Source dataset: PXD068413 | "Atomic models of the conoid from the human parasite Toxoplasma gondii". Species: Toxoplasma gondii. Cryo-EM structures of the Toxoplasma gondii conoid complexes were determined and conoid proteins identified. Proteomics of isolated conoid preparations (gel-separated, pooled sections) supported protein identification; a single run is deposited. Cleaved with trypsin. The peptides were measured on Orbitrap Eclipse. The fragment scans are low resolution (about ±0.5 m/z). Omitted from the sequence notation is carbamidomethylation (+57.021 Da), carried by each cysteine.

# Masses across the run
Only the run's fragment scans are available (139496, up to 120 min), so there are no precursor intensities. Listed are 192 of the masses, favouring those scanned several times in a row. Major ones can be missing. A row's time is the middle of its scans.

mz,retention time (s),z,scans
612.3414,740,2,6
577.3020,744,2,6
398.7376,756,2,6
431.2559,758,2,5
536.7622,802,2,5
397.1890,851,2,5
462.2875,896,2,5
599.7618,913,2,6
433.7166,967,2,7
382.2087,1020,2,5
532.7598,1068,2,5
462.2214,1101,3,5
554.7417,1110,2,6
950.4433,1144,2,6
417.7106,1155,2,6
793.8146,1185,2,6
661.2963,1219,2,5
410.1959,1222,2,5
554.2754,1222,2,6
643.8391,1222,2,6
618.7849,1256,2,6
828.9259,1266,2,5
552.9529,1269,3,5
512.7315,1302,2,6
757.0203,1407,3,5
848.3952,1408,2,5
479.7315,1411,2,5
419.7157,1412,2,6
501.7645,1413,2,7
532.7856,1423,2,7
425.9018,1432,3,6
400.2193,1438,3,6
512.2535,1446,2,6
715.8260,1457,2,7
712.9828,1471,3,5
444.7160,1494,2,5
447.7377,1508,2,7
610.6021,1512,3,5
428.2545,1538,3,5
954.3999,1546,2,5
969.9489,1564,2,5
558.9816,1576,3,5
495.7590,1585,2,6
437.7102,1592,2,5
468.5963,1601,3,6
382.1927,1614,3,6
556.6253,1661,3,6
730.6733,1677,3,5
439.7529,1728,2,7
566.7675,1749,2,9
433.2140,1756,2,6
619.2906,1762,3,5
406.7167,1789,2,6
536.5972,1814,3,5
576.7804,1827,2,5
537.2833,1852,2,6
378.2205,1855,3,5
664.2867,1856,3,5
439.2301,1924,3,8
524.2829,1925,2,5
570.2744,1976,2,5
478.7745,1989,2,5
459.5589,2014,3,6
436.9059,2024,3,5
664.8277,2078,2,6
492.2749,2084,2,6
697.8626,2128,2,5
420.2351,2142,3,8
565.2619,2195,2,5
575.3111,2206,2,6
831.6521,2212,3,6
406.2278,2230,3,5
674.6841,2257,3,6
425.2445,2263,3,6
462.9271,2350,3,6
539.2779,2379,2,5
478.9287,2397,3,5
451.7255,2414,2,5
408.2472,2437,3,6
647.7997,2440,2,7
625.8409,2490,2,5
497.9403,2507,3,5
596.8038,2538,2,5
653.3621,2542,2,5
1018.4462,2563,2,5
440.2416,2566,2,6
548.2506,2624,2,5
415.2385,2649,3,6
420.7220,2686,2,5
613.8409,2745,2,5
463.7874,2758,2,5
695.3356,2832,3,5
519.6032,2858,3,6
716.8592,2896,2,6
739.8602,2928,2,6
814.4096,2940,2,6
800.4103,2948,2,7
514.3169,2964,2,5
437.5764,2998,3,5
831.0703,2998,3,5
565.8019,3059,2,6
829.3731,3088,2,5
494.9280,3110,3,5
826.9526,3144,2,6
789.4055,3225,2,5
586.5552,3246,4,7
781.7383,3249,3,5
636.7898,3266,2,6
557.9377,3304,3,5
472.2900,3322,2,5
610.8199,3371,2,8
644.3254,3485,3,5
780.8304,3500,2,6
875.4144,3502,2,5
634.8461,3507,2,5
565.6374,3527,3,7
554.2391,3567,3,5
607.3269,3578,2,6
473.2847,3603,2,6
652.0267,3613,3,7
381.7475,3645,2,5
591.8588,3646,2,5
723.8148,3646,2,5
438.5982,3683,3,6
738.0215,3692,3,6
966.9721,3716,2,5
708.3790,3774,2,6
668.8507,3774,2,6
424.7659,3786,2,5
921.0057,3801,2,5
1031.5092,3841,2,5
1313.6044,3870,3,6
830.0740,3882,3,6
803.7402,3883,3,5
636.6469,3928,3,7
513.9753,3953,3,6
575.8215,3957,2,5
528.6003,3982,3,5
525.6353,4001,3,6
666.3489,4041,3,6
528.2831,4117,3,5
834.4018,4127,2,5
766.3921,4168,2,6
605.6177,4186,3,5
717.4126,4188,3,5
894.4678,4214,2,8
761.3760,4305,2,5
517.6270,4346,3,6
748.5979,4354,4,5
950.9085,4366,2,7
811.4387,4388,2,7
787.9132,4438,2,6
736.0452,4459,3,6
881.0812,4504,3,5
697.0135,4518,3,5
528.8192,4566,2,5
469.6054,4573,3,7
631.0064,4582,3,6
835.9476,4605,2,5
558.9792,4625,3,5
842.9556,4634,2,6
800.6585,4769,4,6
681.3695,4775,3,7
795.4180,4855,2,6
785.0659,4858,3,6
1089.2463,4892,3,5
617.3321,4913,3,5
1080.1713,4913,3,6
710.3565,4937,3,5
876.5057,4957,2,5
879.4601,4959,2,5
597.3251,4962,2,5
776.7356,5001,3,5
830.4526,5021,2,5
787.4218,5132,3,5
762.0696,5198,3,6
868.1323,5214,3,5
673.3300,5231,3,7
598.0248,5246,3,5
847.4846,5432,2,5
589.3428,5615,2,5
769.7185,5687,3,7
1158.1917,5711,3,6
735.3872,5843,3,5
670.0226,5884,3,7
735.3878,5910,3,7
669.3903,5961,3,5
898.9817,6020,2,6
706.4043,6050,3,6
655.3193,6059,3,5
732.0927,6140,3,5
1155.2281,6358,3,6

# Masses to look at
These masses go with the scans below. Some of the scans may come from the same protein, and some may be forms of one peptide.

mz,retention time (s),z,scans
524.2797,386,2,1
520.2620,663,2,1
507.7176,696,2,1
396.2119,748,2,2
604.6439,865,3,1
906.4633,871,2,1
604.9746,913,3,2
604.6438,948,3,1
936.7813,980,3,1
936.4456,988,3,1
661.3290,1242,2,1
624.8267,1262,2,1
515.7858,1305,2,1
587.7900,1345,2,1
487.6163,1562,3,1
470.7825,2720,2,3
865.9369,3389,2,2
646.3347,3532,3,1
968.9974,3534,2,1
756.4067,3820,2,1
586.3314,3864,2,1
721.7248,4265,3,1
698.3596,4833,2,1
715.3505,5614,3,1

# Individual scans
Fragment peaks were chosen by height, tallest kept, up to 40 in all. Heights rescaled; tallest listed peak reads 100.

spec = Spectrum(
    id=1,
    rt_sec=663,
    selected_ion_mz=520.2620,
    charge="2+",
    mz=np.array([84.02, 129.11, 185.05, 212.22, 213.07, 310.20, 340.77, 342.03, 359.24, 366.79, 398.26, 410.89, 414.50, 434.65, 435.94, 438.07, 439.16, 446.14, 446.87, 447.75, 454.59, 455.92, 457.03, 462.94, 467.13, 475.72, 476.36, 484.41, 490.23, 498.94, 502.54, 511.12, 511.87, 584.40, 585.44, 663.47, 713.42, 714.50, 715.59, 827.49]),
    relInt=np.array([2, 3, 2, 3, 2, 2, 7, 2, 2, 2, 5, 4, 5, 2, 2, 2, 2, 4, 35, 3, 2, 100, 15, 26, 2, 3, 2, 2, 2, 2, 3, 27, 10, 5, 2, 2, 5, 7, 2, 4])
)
Ranking:
  DPNEKPPSR (99%)
From: Transmembrane protein (TGME49_200310, A0A125YGK0)
Annotation:
  185.05 a2
  359.24 y3
  414.50 y7^2
  462.94 y8^2
  511.12 p-H2O^2
  713.42 y6
  827.49 y7

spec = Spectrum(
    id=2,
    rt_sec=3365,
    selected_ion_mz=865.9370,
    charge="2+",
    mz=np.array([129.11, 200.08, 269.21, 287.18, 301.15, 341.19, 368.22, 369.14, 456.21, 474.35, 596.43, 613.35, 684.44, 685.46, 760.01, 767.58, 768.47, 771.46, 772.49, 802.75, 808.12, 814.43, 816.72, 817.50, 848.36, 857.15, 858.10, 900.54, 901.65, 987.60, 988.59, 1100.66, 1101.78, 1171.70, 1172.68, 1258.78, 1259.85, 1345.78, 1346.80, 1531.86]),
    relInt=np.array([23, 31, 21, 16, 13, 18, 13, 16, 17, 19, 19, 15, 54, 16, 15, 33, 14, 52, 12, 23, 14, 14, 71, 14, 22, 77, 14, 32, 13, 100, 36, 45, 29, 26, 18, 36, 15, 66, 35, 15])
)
Ranking:
  QASVSSALSESPLGGAGGR (99%)
From: Uncharacterized protein (TGME49_257430, A0A125YXV7)
Annotation:
  200.08 b2
  269.21 b3-H2O
  287.18 b3
  368.22 b4-H2O
  369.14 b4-NH3
  456.21 b5-NH3
  474.35 y6
  613.35 b7-H2O
  684.44 y8
  685.46 y8 13C
  771.46 y9
  772.49 y9 13C
  814.43 b9-NH3
  857.15 p-H2O^2
  900.54 y10
  901.65 y10 13C
  987.60 y11
  988.59 y11 13C
  1100.66 y12
  1101.78 y12 13C
  1171.70 y13
  1172.68 y13 13C
  1258.78 y14
  1259.85 y14 13C
  1345.78 y15
  1346.80 y15 13C
  1531.86 y17

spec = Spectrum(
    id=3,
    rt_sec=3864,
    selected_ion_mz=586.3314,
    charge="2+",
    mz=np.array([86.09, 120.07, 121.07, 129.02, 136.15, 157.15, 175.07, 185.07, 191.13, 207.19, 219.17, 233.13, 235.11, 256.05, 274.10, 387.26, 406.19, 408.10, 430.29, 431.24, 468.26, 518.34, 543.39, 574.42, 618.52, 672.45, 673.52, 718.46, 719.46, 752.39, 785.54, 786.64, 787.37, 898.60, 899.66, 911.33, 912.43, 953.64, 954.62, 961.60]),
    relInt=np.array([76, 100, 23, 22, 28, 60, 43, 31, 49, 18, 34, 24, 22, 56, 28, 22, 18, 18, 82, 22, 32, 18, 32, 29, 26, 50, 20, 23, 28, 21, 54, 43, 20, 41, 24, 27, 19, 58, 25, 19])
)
Ranking:
  SSVLLELPGEK (99%)
From: Uncharacterized protein (TGME49_257430, A0A125YXV7)
Annotation:
  86.09 immonium L/I
  157.15 b2-H2O
  175.07 b2
  274.10 b3
  387.26 b4
  430.29 y4
  431.24 y4 13C
  543.39 y5
  672.45 y6
  673.52 y6 13C
  785.54 y7
  898.60 y8
  899.66 y8 13C

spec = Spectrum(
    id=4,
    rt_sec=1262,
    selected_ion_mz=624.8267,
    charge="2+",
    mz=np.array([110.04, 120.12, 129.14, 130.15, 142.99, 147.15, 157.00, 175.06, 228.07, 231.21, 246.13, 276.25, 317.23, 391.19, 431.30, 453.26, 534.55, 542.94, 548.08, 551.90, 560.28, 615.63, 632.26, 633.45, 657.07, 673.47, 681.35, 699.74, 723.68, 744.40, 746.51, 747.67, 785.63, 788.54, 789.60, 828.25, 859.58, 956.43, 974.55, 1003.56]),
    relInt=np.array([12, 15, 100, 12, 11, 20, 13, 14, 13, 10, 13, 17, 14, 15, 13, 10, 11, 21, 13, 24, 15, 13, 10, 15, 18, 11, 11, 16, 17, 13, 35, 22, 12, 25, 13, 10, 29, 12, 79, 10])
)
Ranking:
  SSASQDSVAVAVK (99%)
From: Uncharacterized protein (TGME49_257430, A0A125YXV7)
Annotation:
  129.14 y1-H2O
  147.15 y1
  157.00 b2-H2O
  175.06 b2
  228.07 b3-H2O
  246.13 b3 or y2
  317.23 y3
  673.47 y7
  744.40 b8-H2O
  788.54 y8
  789.60 y8 13C
  1003.56 y10

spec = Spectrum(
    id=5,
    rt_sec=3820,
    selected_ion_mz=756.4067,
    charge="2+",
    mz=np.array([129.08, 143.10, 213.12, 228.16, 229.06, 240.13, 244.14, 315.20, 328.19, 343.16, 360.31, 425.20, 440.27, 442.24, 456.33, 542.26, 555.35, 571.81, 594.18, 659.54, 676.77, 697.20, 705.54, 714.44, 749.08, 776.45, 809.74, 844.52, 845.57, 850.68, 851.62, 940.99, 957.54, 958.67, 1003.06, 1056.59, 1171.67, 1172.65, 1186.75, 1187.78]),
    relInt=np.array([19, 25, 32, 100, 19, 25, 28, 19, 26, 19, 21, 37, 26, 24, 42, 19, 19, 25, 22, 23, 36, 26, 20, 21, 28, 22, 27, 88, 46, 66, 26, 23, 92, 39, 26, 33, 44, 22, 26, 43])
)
Ranking:
  LNLDVLGQSQEAPK (99%)
From: Uncharacterized protein (TGME49_257430, A0A125YXV7)
Annotation:
  129.08 y1-H2O
  228.16 b2
  244.14 y2
  315.20 y3
  456.33 b4
  555.35 b5
  659.54 y6
  844.52 y8
  845.57 y8 13C
  957.54 y9
  958.67 y9 13C
  1056.59 y10
  1171.67 y11
  1172.65 y11 13C

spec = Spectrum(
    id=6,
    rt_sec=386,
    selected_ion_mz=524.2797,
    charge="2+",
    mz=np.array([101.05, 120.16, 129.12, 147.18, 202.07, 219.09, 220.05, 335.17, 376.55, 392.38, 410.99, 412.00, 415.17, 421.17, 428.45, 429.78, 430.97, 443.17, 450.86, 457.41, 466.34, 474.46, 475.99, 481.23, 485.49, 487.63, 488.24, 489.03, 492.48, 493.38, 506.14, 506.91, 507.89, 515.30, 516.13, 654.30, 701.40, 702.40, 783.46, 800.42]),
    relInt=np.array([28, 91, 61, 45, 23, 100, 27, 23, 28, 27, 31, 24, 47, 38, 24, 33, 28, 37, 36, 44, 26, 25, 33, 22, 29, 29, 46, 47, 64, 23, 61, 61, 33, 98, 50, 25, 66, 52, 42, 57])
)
Ranking: unidentified

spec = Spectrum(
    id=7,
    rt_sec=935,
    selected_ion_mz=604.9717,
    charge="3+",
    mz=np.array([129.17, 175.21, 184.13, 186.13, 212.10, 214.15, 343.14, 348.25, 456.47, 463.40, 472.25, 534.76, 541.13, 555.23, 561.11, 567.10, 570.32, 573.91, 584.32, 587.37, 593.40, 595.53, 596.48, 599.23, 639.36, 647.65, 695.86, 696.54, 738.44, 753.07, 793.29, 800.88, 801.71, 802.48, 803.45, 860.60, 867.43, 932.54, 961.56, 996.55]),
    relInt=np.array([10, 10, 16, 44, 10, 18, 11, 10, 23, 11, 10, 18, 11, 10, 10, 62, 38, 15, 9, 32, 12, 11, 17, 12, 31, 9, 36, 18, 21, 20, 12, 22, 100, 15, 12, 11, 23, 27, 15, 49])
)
Ranking:
  NPPNPPRDPN[+0.9840]EKPPSR (90%)
From: Transmembrane protein (TGME49_200310, A0A125YGK0)
Annotation:
  175.21 y1
  184.13 a2
  212.10 b2
  456.47 y4
  463.40 y8^2
  534.76 y14^3
  567.10 y15^3
  584.32 y5
  647.65 y11^2
  695.86 y12^2
  753.07 y13^2
  801.71 y14^2

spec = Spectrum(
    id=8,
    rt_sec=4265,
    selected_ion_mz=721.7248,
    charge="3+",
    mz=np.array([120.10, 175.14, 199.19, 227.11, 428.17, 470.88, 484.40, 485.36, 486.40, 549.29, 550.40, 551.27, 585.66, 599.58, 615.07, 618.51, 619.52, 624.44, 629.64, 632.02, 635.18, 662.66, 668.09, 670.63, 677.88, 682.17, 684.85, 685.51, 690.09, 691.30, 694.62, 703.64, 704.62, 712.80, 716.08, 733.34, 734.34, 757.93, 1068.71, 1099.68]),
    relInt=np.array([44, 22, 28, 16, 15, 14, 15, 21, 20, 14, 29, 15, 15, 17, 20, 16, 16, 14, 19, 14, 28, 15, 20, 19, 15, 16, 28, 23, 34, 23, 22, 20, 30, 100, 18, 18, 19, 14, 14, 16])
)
Ranking:
  LLDAATPLPTAPAGTGAVFHSR (90%)
From: Transmembrane protein (TGME49_200310, A0A125YGK0)
Annotation:
  120.10 immonium F
  175.14 y1
  199.19 a2
  227.11 b2
  484.40 b5
  550.40 y11^2
  585.66 y12^2
  682.17 b7
  684.85 y14^2
  1099.68 y11

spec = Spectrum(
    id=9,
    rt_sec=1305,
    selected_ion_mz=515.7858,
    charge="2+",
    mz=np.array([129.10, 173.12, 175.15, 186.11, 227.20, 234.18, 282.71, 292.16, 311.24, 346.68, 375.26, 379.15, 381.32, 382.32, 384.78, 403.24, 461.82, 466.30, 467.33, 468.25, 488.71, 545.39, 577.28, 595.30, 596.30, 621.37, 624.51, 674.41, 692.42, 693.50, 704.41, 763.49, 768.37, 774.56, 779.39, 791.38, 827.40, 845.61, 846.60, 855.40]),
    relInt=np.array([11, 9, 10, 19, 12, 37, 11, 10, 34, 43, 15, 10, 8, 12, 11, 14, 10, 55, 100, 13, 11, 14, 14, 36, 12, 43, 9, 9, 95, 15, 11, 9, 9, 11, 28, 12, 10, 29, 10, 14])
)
Ranking:
  GQATQGLLSR (90%)
From: Uncharacterized protein (TGME49_257430, A0A125YXV7)
Annotation:
  175.15 y1
  186.11 b2
  375.26 y3
  545.39 y5
  774.56 y7
  845.61 y8
  846.60 y8 13C

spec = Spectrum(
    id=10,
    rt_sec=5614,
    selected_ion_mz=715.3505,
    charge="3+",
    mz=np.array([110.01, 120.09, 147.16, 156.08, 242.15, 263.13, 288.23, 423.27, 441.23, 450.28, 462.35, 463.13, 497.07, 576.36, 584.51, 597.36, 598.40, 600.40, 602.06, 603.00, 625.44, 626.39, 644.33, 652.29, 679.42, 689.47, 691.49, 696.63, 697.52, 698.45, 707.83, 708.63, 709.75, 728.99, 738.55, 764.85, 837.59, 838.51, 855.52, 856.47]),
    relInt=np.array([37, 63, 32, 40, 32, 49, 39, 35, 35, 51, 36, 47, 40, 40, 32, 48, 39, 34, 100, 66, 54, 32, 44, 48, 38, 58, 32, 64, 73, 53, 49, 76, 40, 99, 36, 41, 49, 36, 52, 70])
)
Ranking: unassigned

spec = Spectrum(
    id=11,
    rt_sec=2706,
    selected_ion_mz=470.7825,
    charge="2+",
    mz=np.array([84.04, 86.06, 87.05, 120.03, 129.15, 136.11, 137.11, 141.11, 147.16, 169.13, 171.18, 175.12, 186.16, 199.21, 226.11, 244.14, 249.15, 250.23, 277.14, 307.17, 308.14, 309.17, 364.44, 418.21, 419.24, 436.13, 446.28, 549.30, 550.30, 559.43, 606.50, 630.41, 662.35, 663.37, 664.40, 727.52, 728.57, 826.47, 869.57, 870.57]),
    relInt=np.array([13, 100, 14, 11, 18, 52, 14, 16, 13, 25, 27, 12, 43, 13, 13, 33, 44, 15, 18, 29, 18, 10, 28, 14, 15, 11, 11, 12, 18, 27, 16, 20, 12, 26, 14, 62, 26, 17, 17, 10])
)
Ranking: no confident match

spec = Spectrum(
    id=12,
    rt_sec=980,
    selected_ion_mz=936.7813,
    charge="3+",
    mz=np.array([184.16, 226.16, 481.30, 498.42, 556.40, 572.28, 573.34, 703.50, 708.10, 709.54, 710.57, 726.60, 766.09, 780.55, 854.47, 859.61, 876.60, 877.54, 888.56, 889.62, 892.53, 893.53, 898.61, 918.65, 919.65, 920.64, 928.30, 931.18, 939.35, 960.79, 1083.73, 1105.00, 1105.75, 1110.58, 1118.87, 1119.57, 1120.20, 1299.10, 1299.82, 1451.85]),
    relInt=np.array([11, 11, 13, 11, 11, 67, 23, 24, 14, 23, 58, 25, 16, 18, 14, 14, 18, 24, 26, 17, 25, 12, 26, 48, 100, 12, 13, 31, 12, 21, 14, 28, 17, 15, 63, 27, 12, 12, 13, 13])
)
Ranking:
  NPPNPPRDPNEKPPSRHPHAPPEDD selected as M+1 (85%)
From: Transmembrane protein (TGME49_200310, A0A125YGK0)
Annotation:
  184.16 a2
  572.28 y5
  573.34 y5 13C
  726.60 y13^2
  780.55 y7
  859.61 y8-H2O
  877.54 y8
  888.56 b8
  889.62 b8 13C
  898.61 y24^3
  960.79 y17^2
  1118.87 b20^2
  1299.10 y23^2
  1451.85 y13

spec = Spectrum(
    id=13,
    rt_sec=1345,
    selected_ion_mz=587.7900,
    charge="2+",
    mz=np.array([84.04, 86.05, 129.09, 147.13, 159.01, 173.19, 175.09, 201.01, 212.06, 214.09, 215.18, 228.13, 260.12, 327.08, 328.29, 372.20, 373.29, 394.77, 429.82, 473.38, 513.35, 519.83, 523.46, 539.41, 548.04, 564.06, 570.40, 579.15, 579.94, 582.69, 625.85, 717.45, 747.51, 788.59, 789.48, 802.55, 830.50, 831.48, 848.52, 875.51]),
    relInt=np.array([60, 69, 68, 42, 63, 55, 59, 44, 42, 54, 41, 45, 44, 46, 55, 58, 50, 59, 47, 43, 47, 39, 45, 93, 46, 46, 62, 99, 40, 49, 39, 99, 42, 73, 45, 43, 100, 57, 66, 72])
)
Ranking:
  SASVLSGDEGPR (90%)
From: Uncharacterized protein (TGME49_257430, A0A125YXV7)
Annotation:
  86.05 immonium L/I
  159.01 b2
  175.09 y1
  228.13 b3-H2O
  579.15 p-H2O^2
  717.45 y7 or b8
  830.50 y8
  831.48 y8 13C

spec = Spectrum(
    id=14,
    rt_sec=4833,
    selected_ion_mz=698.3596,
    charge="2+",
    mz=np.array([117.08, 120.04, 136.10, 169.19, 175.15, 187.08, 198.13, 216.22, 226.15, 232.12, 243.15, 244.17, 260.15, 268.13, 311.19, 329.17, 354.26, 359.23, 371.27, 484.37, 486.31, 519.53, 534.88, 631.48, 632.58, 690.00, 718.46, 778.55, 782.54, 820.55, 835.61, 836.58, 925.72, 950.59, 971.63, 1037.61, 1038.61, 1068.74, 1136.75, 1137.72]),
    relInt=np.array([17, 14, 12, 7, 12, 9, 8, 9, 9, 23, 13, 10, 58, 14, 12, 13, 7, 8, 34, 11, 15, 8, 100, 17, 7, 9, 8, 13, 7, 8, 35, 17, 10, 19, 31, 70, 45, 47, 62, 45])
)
Ranking:
  VCVSDGFFLPVR (99%)
From: Uncharacterized protein (TGME49_257430, A0A125YXV7)
Annotation:
  120.04 immonium F
  175.15 y1
  232.12 a2
  243.15 b2-NH3
  260.15 b2
  354.26 y3-NH3
  359.23 b3
  371.27 y3
  484.37 y4
  519.53 y9^2
  631.48 y5
  632.58 y5 13C
  778.55 y6
  835.61 y7
  836.58 y7 13C
  950.59 y8
  1037.61 y9
  1038.61 y9 13C
  1136.75 y10
  1137.72 y10 13C

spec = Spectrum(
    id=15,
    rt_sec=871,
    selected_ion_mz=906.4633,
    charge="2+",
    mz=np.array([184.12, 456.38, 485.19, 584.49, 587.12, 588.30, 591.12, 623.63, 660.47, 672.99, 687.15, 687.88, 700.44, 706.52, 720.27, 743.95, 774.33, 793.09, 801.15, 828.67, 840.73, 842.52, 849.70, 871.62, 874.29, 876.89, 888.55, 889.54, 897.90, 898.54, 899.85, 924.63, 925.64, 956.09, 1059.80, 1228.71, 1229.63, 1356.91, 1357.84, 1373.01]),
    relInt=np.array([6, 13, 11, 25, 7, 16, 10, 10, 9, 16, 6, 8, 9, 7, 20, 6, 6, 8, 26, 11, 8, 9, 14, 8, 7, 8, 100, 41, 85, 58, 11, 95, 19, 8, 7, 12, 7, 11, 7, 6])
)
Ranking:
  NPPNPPRDPNEKPPSR (90%)
From: Transmembrane protein (TGME49_200310, A0A125YGK0)
Annotation:
  184.12 a2
  456.38 y4
  584.49 y5
  801.15 y14^2
  840.73 y15-H2O^2
  849.70 y15^2
  871.62 b8-NH3
  888.55 b8
  889.54 b8 13C
  897.90 p-H2O^2
  924.63 y8
  925.64 y8 13C
  1228.71 b11
  1229.63 b11 13C
  1356.91 b12
  1357.84 b12 13C

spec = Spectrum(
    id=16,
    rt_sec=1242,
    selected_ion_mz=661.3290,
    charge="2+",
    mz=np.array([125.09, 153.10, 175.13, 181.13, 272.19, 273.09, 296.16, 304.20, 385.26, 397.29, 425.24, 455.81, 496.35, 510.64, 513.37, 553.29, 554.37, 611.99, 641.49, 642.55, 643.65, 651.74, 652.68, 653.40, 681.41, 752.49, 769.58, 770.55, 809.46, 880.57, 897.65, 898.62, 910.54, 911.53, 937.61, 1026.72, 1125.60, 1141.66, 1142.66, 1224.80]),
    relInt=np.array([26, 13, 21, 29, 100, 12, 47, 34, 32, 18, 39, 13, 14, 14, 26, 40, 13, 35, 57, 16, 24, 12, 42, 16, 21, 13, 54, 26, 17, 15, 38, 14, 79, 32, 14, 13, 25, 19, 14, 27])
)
Ranking:
  DATPAGHSEALPR (99%)
From: Uncharacterized protein (TGME49_257430, A0A125YXV7)
Annotation:
  175.13 y1
  272.19 y2
  385.26 y3
  513.37 b6
  652.68 p-H2O^2
  809.46 y7
  937.61 y9

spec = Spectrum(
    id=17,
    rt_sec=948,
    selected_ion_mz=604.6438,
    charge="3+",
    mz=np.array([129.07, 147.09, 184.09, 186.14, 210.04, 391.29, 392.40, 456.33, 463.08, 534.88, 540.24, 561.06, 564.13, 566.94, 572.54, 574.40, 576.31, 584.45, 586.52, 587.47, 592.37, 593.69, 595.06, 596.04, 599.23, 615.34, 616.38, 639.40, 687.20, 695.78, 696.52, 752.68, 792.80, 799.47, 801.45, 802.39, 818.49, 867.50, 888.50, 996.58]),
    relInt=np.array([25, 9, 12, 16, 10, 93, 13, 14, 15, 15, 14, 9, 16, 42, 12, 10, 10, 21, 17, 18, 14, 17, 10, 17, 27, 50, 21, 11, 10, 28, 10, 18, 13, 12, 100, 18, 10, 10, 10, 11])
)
The same neutral mass as scan 15, in a different charge state. The peaks in common include scan 15's b8, y4 and y5.
Ranking:
  NPPNPPRDPNEKPPSR (90%)
From: Transmembrane protein (TGME49_200310, A0A125YGK0)
Annotation:
  184.09 a2
  456.33 y4
  463.08 y8^2
  566.94 y15^3
  584.45 y5
  695.78 y12^2
  752.68 y13^2
  888.50 b8

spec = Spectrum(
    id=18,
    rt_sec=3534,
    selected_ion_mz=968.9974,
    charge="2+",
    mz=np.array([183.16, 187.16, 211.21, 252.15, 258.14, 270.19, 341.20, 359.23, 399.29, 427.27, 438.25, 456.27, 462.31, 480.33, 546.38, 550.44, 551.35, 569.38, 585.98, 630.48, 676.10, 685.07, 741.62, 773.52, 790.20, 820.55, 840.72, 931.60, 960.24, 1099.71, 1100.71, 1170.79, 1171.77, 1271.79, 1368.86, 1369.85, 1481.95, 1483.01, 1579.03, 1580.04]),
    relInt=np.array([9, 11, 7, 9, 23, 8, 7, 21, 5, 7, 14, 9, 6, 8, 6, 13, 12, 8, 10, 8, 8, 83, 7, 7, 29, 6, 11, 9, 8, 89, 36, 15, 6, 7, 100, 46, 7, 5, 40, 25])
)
Against scan 8, the neutral mass is about 226.17 Da lighter. The peaks in common include that scan's y11, y11^2, y12^2 and y14^2. Moved by the same mass: that scan's b5 to 258.14 (b3 here), b7 to 456.27 (b5 here).
Ranking:
  DAATPLPTAPAGTGAVFHSR (99%)
From: Transmembrane protein (TGME49_200310, A0A125YGK0)
Annotation:
  187.16 b2
  258.14 b3
  341.20 b4-H2O
  359.23 b4
  399.29 y3
  438.25 b5-H2O
  456.27 b5
  546.38 y4
  550.44 y11^2
  569.38 b6
  585.98 y12^2
  676.10 y14-H2O^2
  685.07 y14^2
  741.62 y15^2
  773.52 y7
  790.20 y16^2
  820.55 b9-H2O
  840.72 y17^2
  931.60 y9
  960.24 p-H2O^2
  1099.71 y11
  1100.71 y11 13C
  1170.79 y12
  1171.77 y12 13C
  1271.79 y13
  1368.86 y14
  1369.85 y14 13C
  1481.95 y15
  1483.01 y15 13C
  1579.03 y16
  1580.04 y16 13C

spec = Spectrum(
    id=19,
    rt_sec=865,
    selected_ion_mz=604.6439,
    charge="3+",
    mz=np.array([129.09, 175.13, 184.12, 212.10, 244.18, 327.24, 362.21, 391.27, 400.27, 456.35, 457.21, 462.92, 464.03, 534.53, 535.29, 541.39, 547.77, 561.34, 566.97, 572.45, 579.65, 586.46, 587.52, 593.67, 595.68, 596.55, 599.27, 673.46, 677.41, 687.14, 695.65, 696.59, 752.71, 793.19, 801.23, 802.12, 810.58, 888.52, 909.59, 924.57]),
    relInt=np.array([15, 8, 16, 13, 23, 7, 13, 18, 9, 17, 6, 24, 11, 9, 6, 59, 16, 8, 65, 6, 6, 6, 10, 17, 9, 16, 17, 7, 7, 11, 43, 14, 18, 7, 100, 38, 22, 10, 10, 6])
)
The same precursor as scan 17. Recurring here: that scan's b8, y4, y8^2, y12^2, y13^2 and y15^3.
Ranking:
  NPPNPPRDPNEKPPSR (90%)
From: Transmembrane protein (TGME49_200310, A0A125YGK0)
Annotation:
  175.13 y1
  184.12 a2
  212.10 b2
  244.18 y2-H2O
  456.35 y4
  457.21 y4 13C
  462.92 y8^2
  534.53 y14^3
  541.39 b10-H2O^2
  566.97 y15^3
  695.65 y12^2
  752.71 y13^2
  801.23 y14^2
  810.58 b15-H2O^2 or y7-NH3
  888.52 b8
  924.57 y8

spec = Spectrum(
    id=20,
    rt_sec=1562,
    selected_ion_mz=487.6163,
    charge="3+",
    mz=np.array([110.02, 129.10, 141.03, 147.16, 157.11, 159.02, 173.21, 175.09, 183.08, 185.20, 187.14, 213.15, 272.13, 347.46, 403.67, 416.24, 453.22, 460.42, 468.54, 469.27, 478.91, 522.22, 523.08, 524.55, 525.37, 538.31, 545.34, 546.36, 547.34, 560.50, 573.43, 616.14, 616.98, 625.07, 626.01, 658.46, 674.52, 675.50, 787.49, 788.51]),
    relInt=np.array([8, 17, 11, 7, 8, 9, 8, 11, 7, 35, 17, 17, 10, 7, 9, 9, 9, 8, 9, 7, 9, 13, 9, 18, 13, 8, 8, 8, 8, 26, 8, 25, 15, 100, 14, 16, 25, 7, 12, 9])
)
Ranking:
  LVEAIELHQRPR (99%)
From: Uncharacterized protein (TGME49_257430, A0A125YXV7) (or a close relative)
Annotation:
  110.02 immonium H
  157.11 y1-H2O
  175.09 y1
  185.20 a2
  213.15 b2
  272.13 y2
  347.46 y5^2
  403.67 y6^2
  453.22 b8^2
  468.54 y7^2
  538.31 y4-H2O
  560.50 y9^2
  625.07 y10^2
  674.52 y11^2

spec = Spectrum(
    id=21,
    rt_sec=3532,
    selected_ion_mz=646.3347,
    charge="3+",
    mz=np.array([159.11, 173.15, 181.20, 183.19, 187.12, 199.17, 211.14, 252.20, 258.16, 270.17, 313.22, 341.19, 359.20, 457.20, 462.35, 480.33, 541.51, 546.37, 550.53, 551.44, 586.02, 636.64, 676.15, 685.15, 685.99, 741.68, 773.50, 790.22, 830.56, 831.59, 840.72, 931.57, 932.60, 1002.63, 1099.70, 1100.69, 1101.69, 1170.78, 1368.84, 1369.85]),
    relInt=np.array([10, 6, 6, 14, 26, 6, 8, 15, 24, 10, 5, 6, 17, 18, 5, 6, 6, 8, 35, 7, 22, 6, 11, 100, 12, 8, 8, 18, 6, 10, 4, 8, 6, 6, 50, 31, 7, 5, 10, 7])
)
Same neutral mass as scan 18, at another charge and at about the same time. Shared peaks include that scan's y11^2, y12, y12^2, y14, y14^2, y15^2, y16^2 and y17^2.
Ranking:
  DAATPLPTAPAGTGAVFHSR (99%)
From: Transmembrane protein (TGME49_200310, A0A125YGK0)
Annotation:
  159.11 a2
  187.12 b2
  258.16 b3
  341.19 b4-H2O
  359.20 b4
  457.20 y14^3
  546.37 y4
  550.53 y11^2
  586.02 y12^2
  636.64 y13^2
  676.15 y14-H2O^2
  685.15 y14^2
  741.68 y15^2
  773.50 y7
  790.22 y16^2
  831.59 y17-H2O^2
  840.72 y17^2
  931.57 y9
  932.60 y9 13C
  1002.63 y10
  1099.70 y11
  1100.69 y11 13C
  1170.78 y12
  1368.84 y14
  1369.85 y14 13C

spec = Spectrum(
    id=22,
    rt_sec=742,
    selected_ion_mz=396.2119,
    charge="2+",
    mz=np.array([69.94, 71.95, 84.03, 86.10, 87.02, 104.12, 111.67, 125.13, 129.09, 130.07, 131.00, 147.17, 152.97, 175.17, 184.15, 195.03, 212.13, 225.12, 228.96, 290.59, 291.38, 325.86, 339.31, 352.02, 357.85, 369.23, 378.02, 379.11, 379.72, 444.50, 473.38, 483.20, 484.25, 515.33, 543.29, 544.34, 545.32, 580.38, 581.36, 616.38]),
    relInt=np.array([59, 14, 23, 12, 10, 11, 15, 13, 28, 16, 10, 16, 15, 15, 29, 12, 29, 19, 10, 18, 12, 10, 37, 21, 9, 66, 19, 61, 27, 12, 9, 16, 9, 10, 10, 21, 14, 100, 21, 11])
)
Ranking:
  NPPNPPR (99%)
From: Transmembrane protein (TGME49_200310, A0A125YGK0)
Annotation:
  69.94 immonium P
  175.17 y1
  184.15 a2
  195.03 b2-NH3
  212.13 b2
  339.31 y6^2
  369.23 y3
  483.20 y4
  580.38 y5
  581.36 y5 13C

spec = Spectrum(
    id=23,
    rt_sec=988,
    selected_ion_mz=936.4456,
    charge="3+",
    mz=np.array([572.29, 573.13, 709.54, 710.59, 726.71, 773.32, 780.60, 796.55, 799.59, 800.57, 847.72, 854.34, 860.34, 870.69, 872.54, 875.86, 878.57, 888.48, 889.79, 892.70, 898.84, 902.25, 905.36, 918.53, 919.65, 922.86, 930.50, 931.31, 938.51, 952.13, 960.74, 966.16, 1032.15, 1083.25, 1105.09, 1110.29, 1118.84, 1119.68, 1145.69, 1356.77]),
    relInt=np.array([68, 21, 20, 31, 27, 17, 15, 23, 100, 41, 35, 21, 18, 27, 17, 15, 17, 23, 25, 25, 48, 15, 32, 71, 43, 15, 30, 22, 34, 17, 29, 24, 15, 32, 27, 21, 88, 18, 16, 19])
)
Relative to scan 19, this peptide measures about 995.41 Da heavier. Recurring here: scan 19's b8. Moved by the same mass, divided by the ion's charge: that scan's y8^2 to 960.74 (y17^2 here), y15^3 to 898.84 (y24^3 here).
Ranking:
  NPPNPPRDPNEKPPSRHPHAPPEDD (90%)
From: Transmembrane protein (TGME49_200310, A0A125YGK0)
Annotation:
  572.29 y5
  573.13 y5 13C
  726.71 y13^2
  773.32 b7
  888.48 b8
  898.84 y24^3
  930.50 p-H2O^3
  960.74 y17^2
  966.16 b17^2
  1083.25 b19^2
  1118.84 b20^2
  1356.77 b12

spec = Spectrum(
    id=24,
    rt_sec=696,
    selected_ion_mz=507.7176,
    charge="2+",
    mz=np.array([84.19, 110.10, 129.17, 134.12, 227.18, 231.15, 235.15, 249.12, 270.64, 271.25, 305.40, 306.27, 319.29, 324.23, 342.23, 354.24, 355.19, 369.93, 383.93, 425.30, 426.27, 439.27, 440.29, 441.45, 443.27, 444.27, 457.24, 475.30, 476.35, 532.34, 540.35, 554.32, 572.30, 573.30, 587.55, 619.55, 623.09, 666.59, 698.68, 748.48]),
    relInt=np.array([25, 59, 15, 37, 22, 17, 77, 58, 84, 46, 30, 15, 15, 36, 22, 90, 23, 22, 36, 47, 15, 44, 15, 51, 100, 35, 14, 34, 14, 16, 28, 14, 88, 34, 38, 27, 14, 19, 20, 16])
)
Ranking:
  HPHAPPEDD (99%)
From: Transmembrane protein (TGME49_200310, A0A125YGK0)
Annotation:
  134.12 y1
  231.15 y2-H2O
  235.15 b2
  249.12 y2
  319.29 b6^2
  354.24 b3-H2O
  355.19 b3-H2O 13C
  383.93 b7^2
  425.30 b4-H2O
  426.27 b4-H2O 13C
  439.27 y8^2
  441.45 b8^2
  443.27 b4
  444.27 b4 13C
  457.24 y4-H2O
  475.30 y4
  476.35 y4 13C
  540.35 b5
  554.32 y5-H2O
  572.30 y5
  573.30 y5 13C
  748.48 b7-H2O

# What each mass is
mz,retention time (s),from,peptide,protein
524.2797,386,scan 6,unknown,-
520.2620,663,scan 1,DPNEKPPSR,Transmembrane protein (A0A125YGK0)
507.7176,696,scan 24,HPHAPPEDD,Transmembrane protein (A0A125YGK0)
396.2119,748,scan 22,NPPNPPR,Transmembrane protein (A0A125YGK0)
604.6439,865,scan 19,NPPNPPRDPNEKPPSR,Transmembrane protein (A0A125YGK0)
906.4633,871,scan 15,NPPNPPRDPNEKPPSR,Transmembrane protein (A0A125YGK0)
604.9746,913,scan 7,NPPNPPRDPN[+0.9840]EKPPSR,Transmembrane protein (A0A125YGK0)
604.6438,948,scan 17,NPPNPPRDPNEKPPSR,Transmembrane protein (A0A125YGK0)
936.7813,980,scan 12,NPPNPPRDPNEKPPSRHPHAPPEDD selected as M+1,Transmembrane protein (A0A125YGK0)
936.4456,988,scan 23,NPPNPPRDPNEKPPSRHPHAPPEDD,Transmembrane protein (A0A125YGK0)
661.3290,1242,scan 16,DATPAGHSEALPR,Uncharacterized protein (A0A125YXV7)
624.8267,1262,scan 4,SSASQDSVAVAVK,Uncharacterized protein (A0A125YXV7)
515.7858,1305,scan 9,GQATQGLLSR,Uncharacterized protein (A0A125YXV7)
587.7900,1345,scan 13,SASVLSGDEGPR,Uncharacterized protein (A0A125YXV7)
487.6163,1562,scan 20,LVEAIELHQRPR,Uncharacterized protein (A0A125YXV7) (or a close relative)
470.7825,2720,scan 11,unknown,-
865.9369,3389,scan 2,QASVSSALSESPLGGAGGR,Uncharacterized protein (A0A125YXV7)
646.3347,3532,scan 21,DAATPLPTAPAGTGAVFHSR,Transmembrane protein (A0A125YGK0)
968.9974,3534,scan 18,DAATPLPTAPAGTGAVFHSR,Transmembrane protein (A0A125YGK0)
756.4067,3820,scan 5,LNLDVLGQSQEAPK,Uncharacterized protein (A0A125YXV7)
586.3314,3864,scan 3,SSVLLELPGEK,Uncharacterized protein (A0A125YXV7)
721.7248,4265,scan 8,LLDAATPLPTAPAGTGAVFHSR,Transmembrane protein (A0A125YGK0)
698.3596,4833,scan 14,VCVSDGFFLPVR,Uncharacterized protein (A0A125YXV7)
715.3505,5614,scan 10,unknown,-

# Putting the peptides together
- Scans 1, 7, 8, 12, 15, 17, 18, 19, 21, 22, 23 and 24: 7 peptides of Transmembrane protein (TGME49_200310, A0A125YGK0). These scans cover residues 85-106 and 145-169 of its 169 residues.
- Scans 2, 3, 4, 5, 9, 13, 14, 16 and 20: 9 peptides of Uncharacterized protein (TGME49_257430, A0A125YXV7). These scans cover residues 1040-1053, 1213-1225, 1369-1380, 1406-1424, 1591-1601, 1672-1683, 1880-1891 and 2177-2199 of its 2250 residues. 1 of the peptides could also come from a close relative.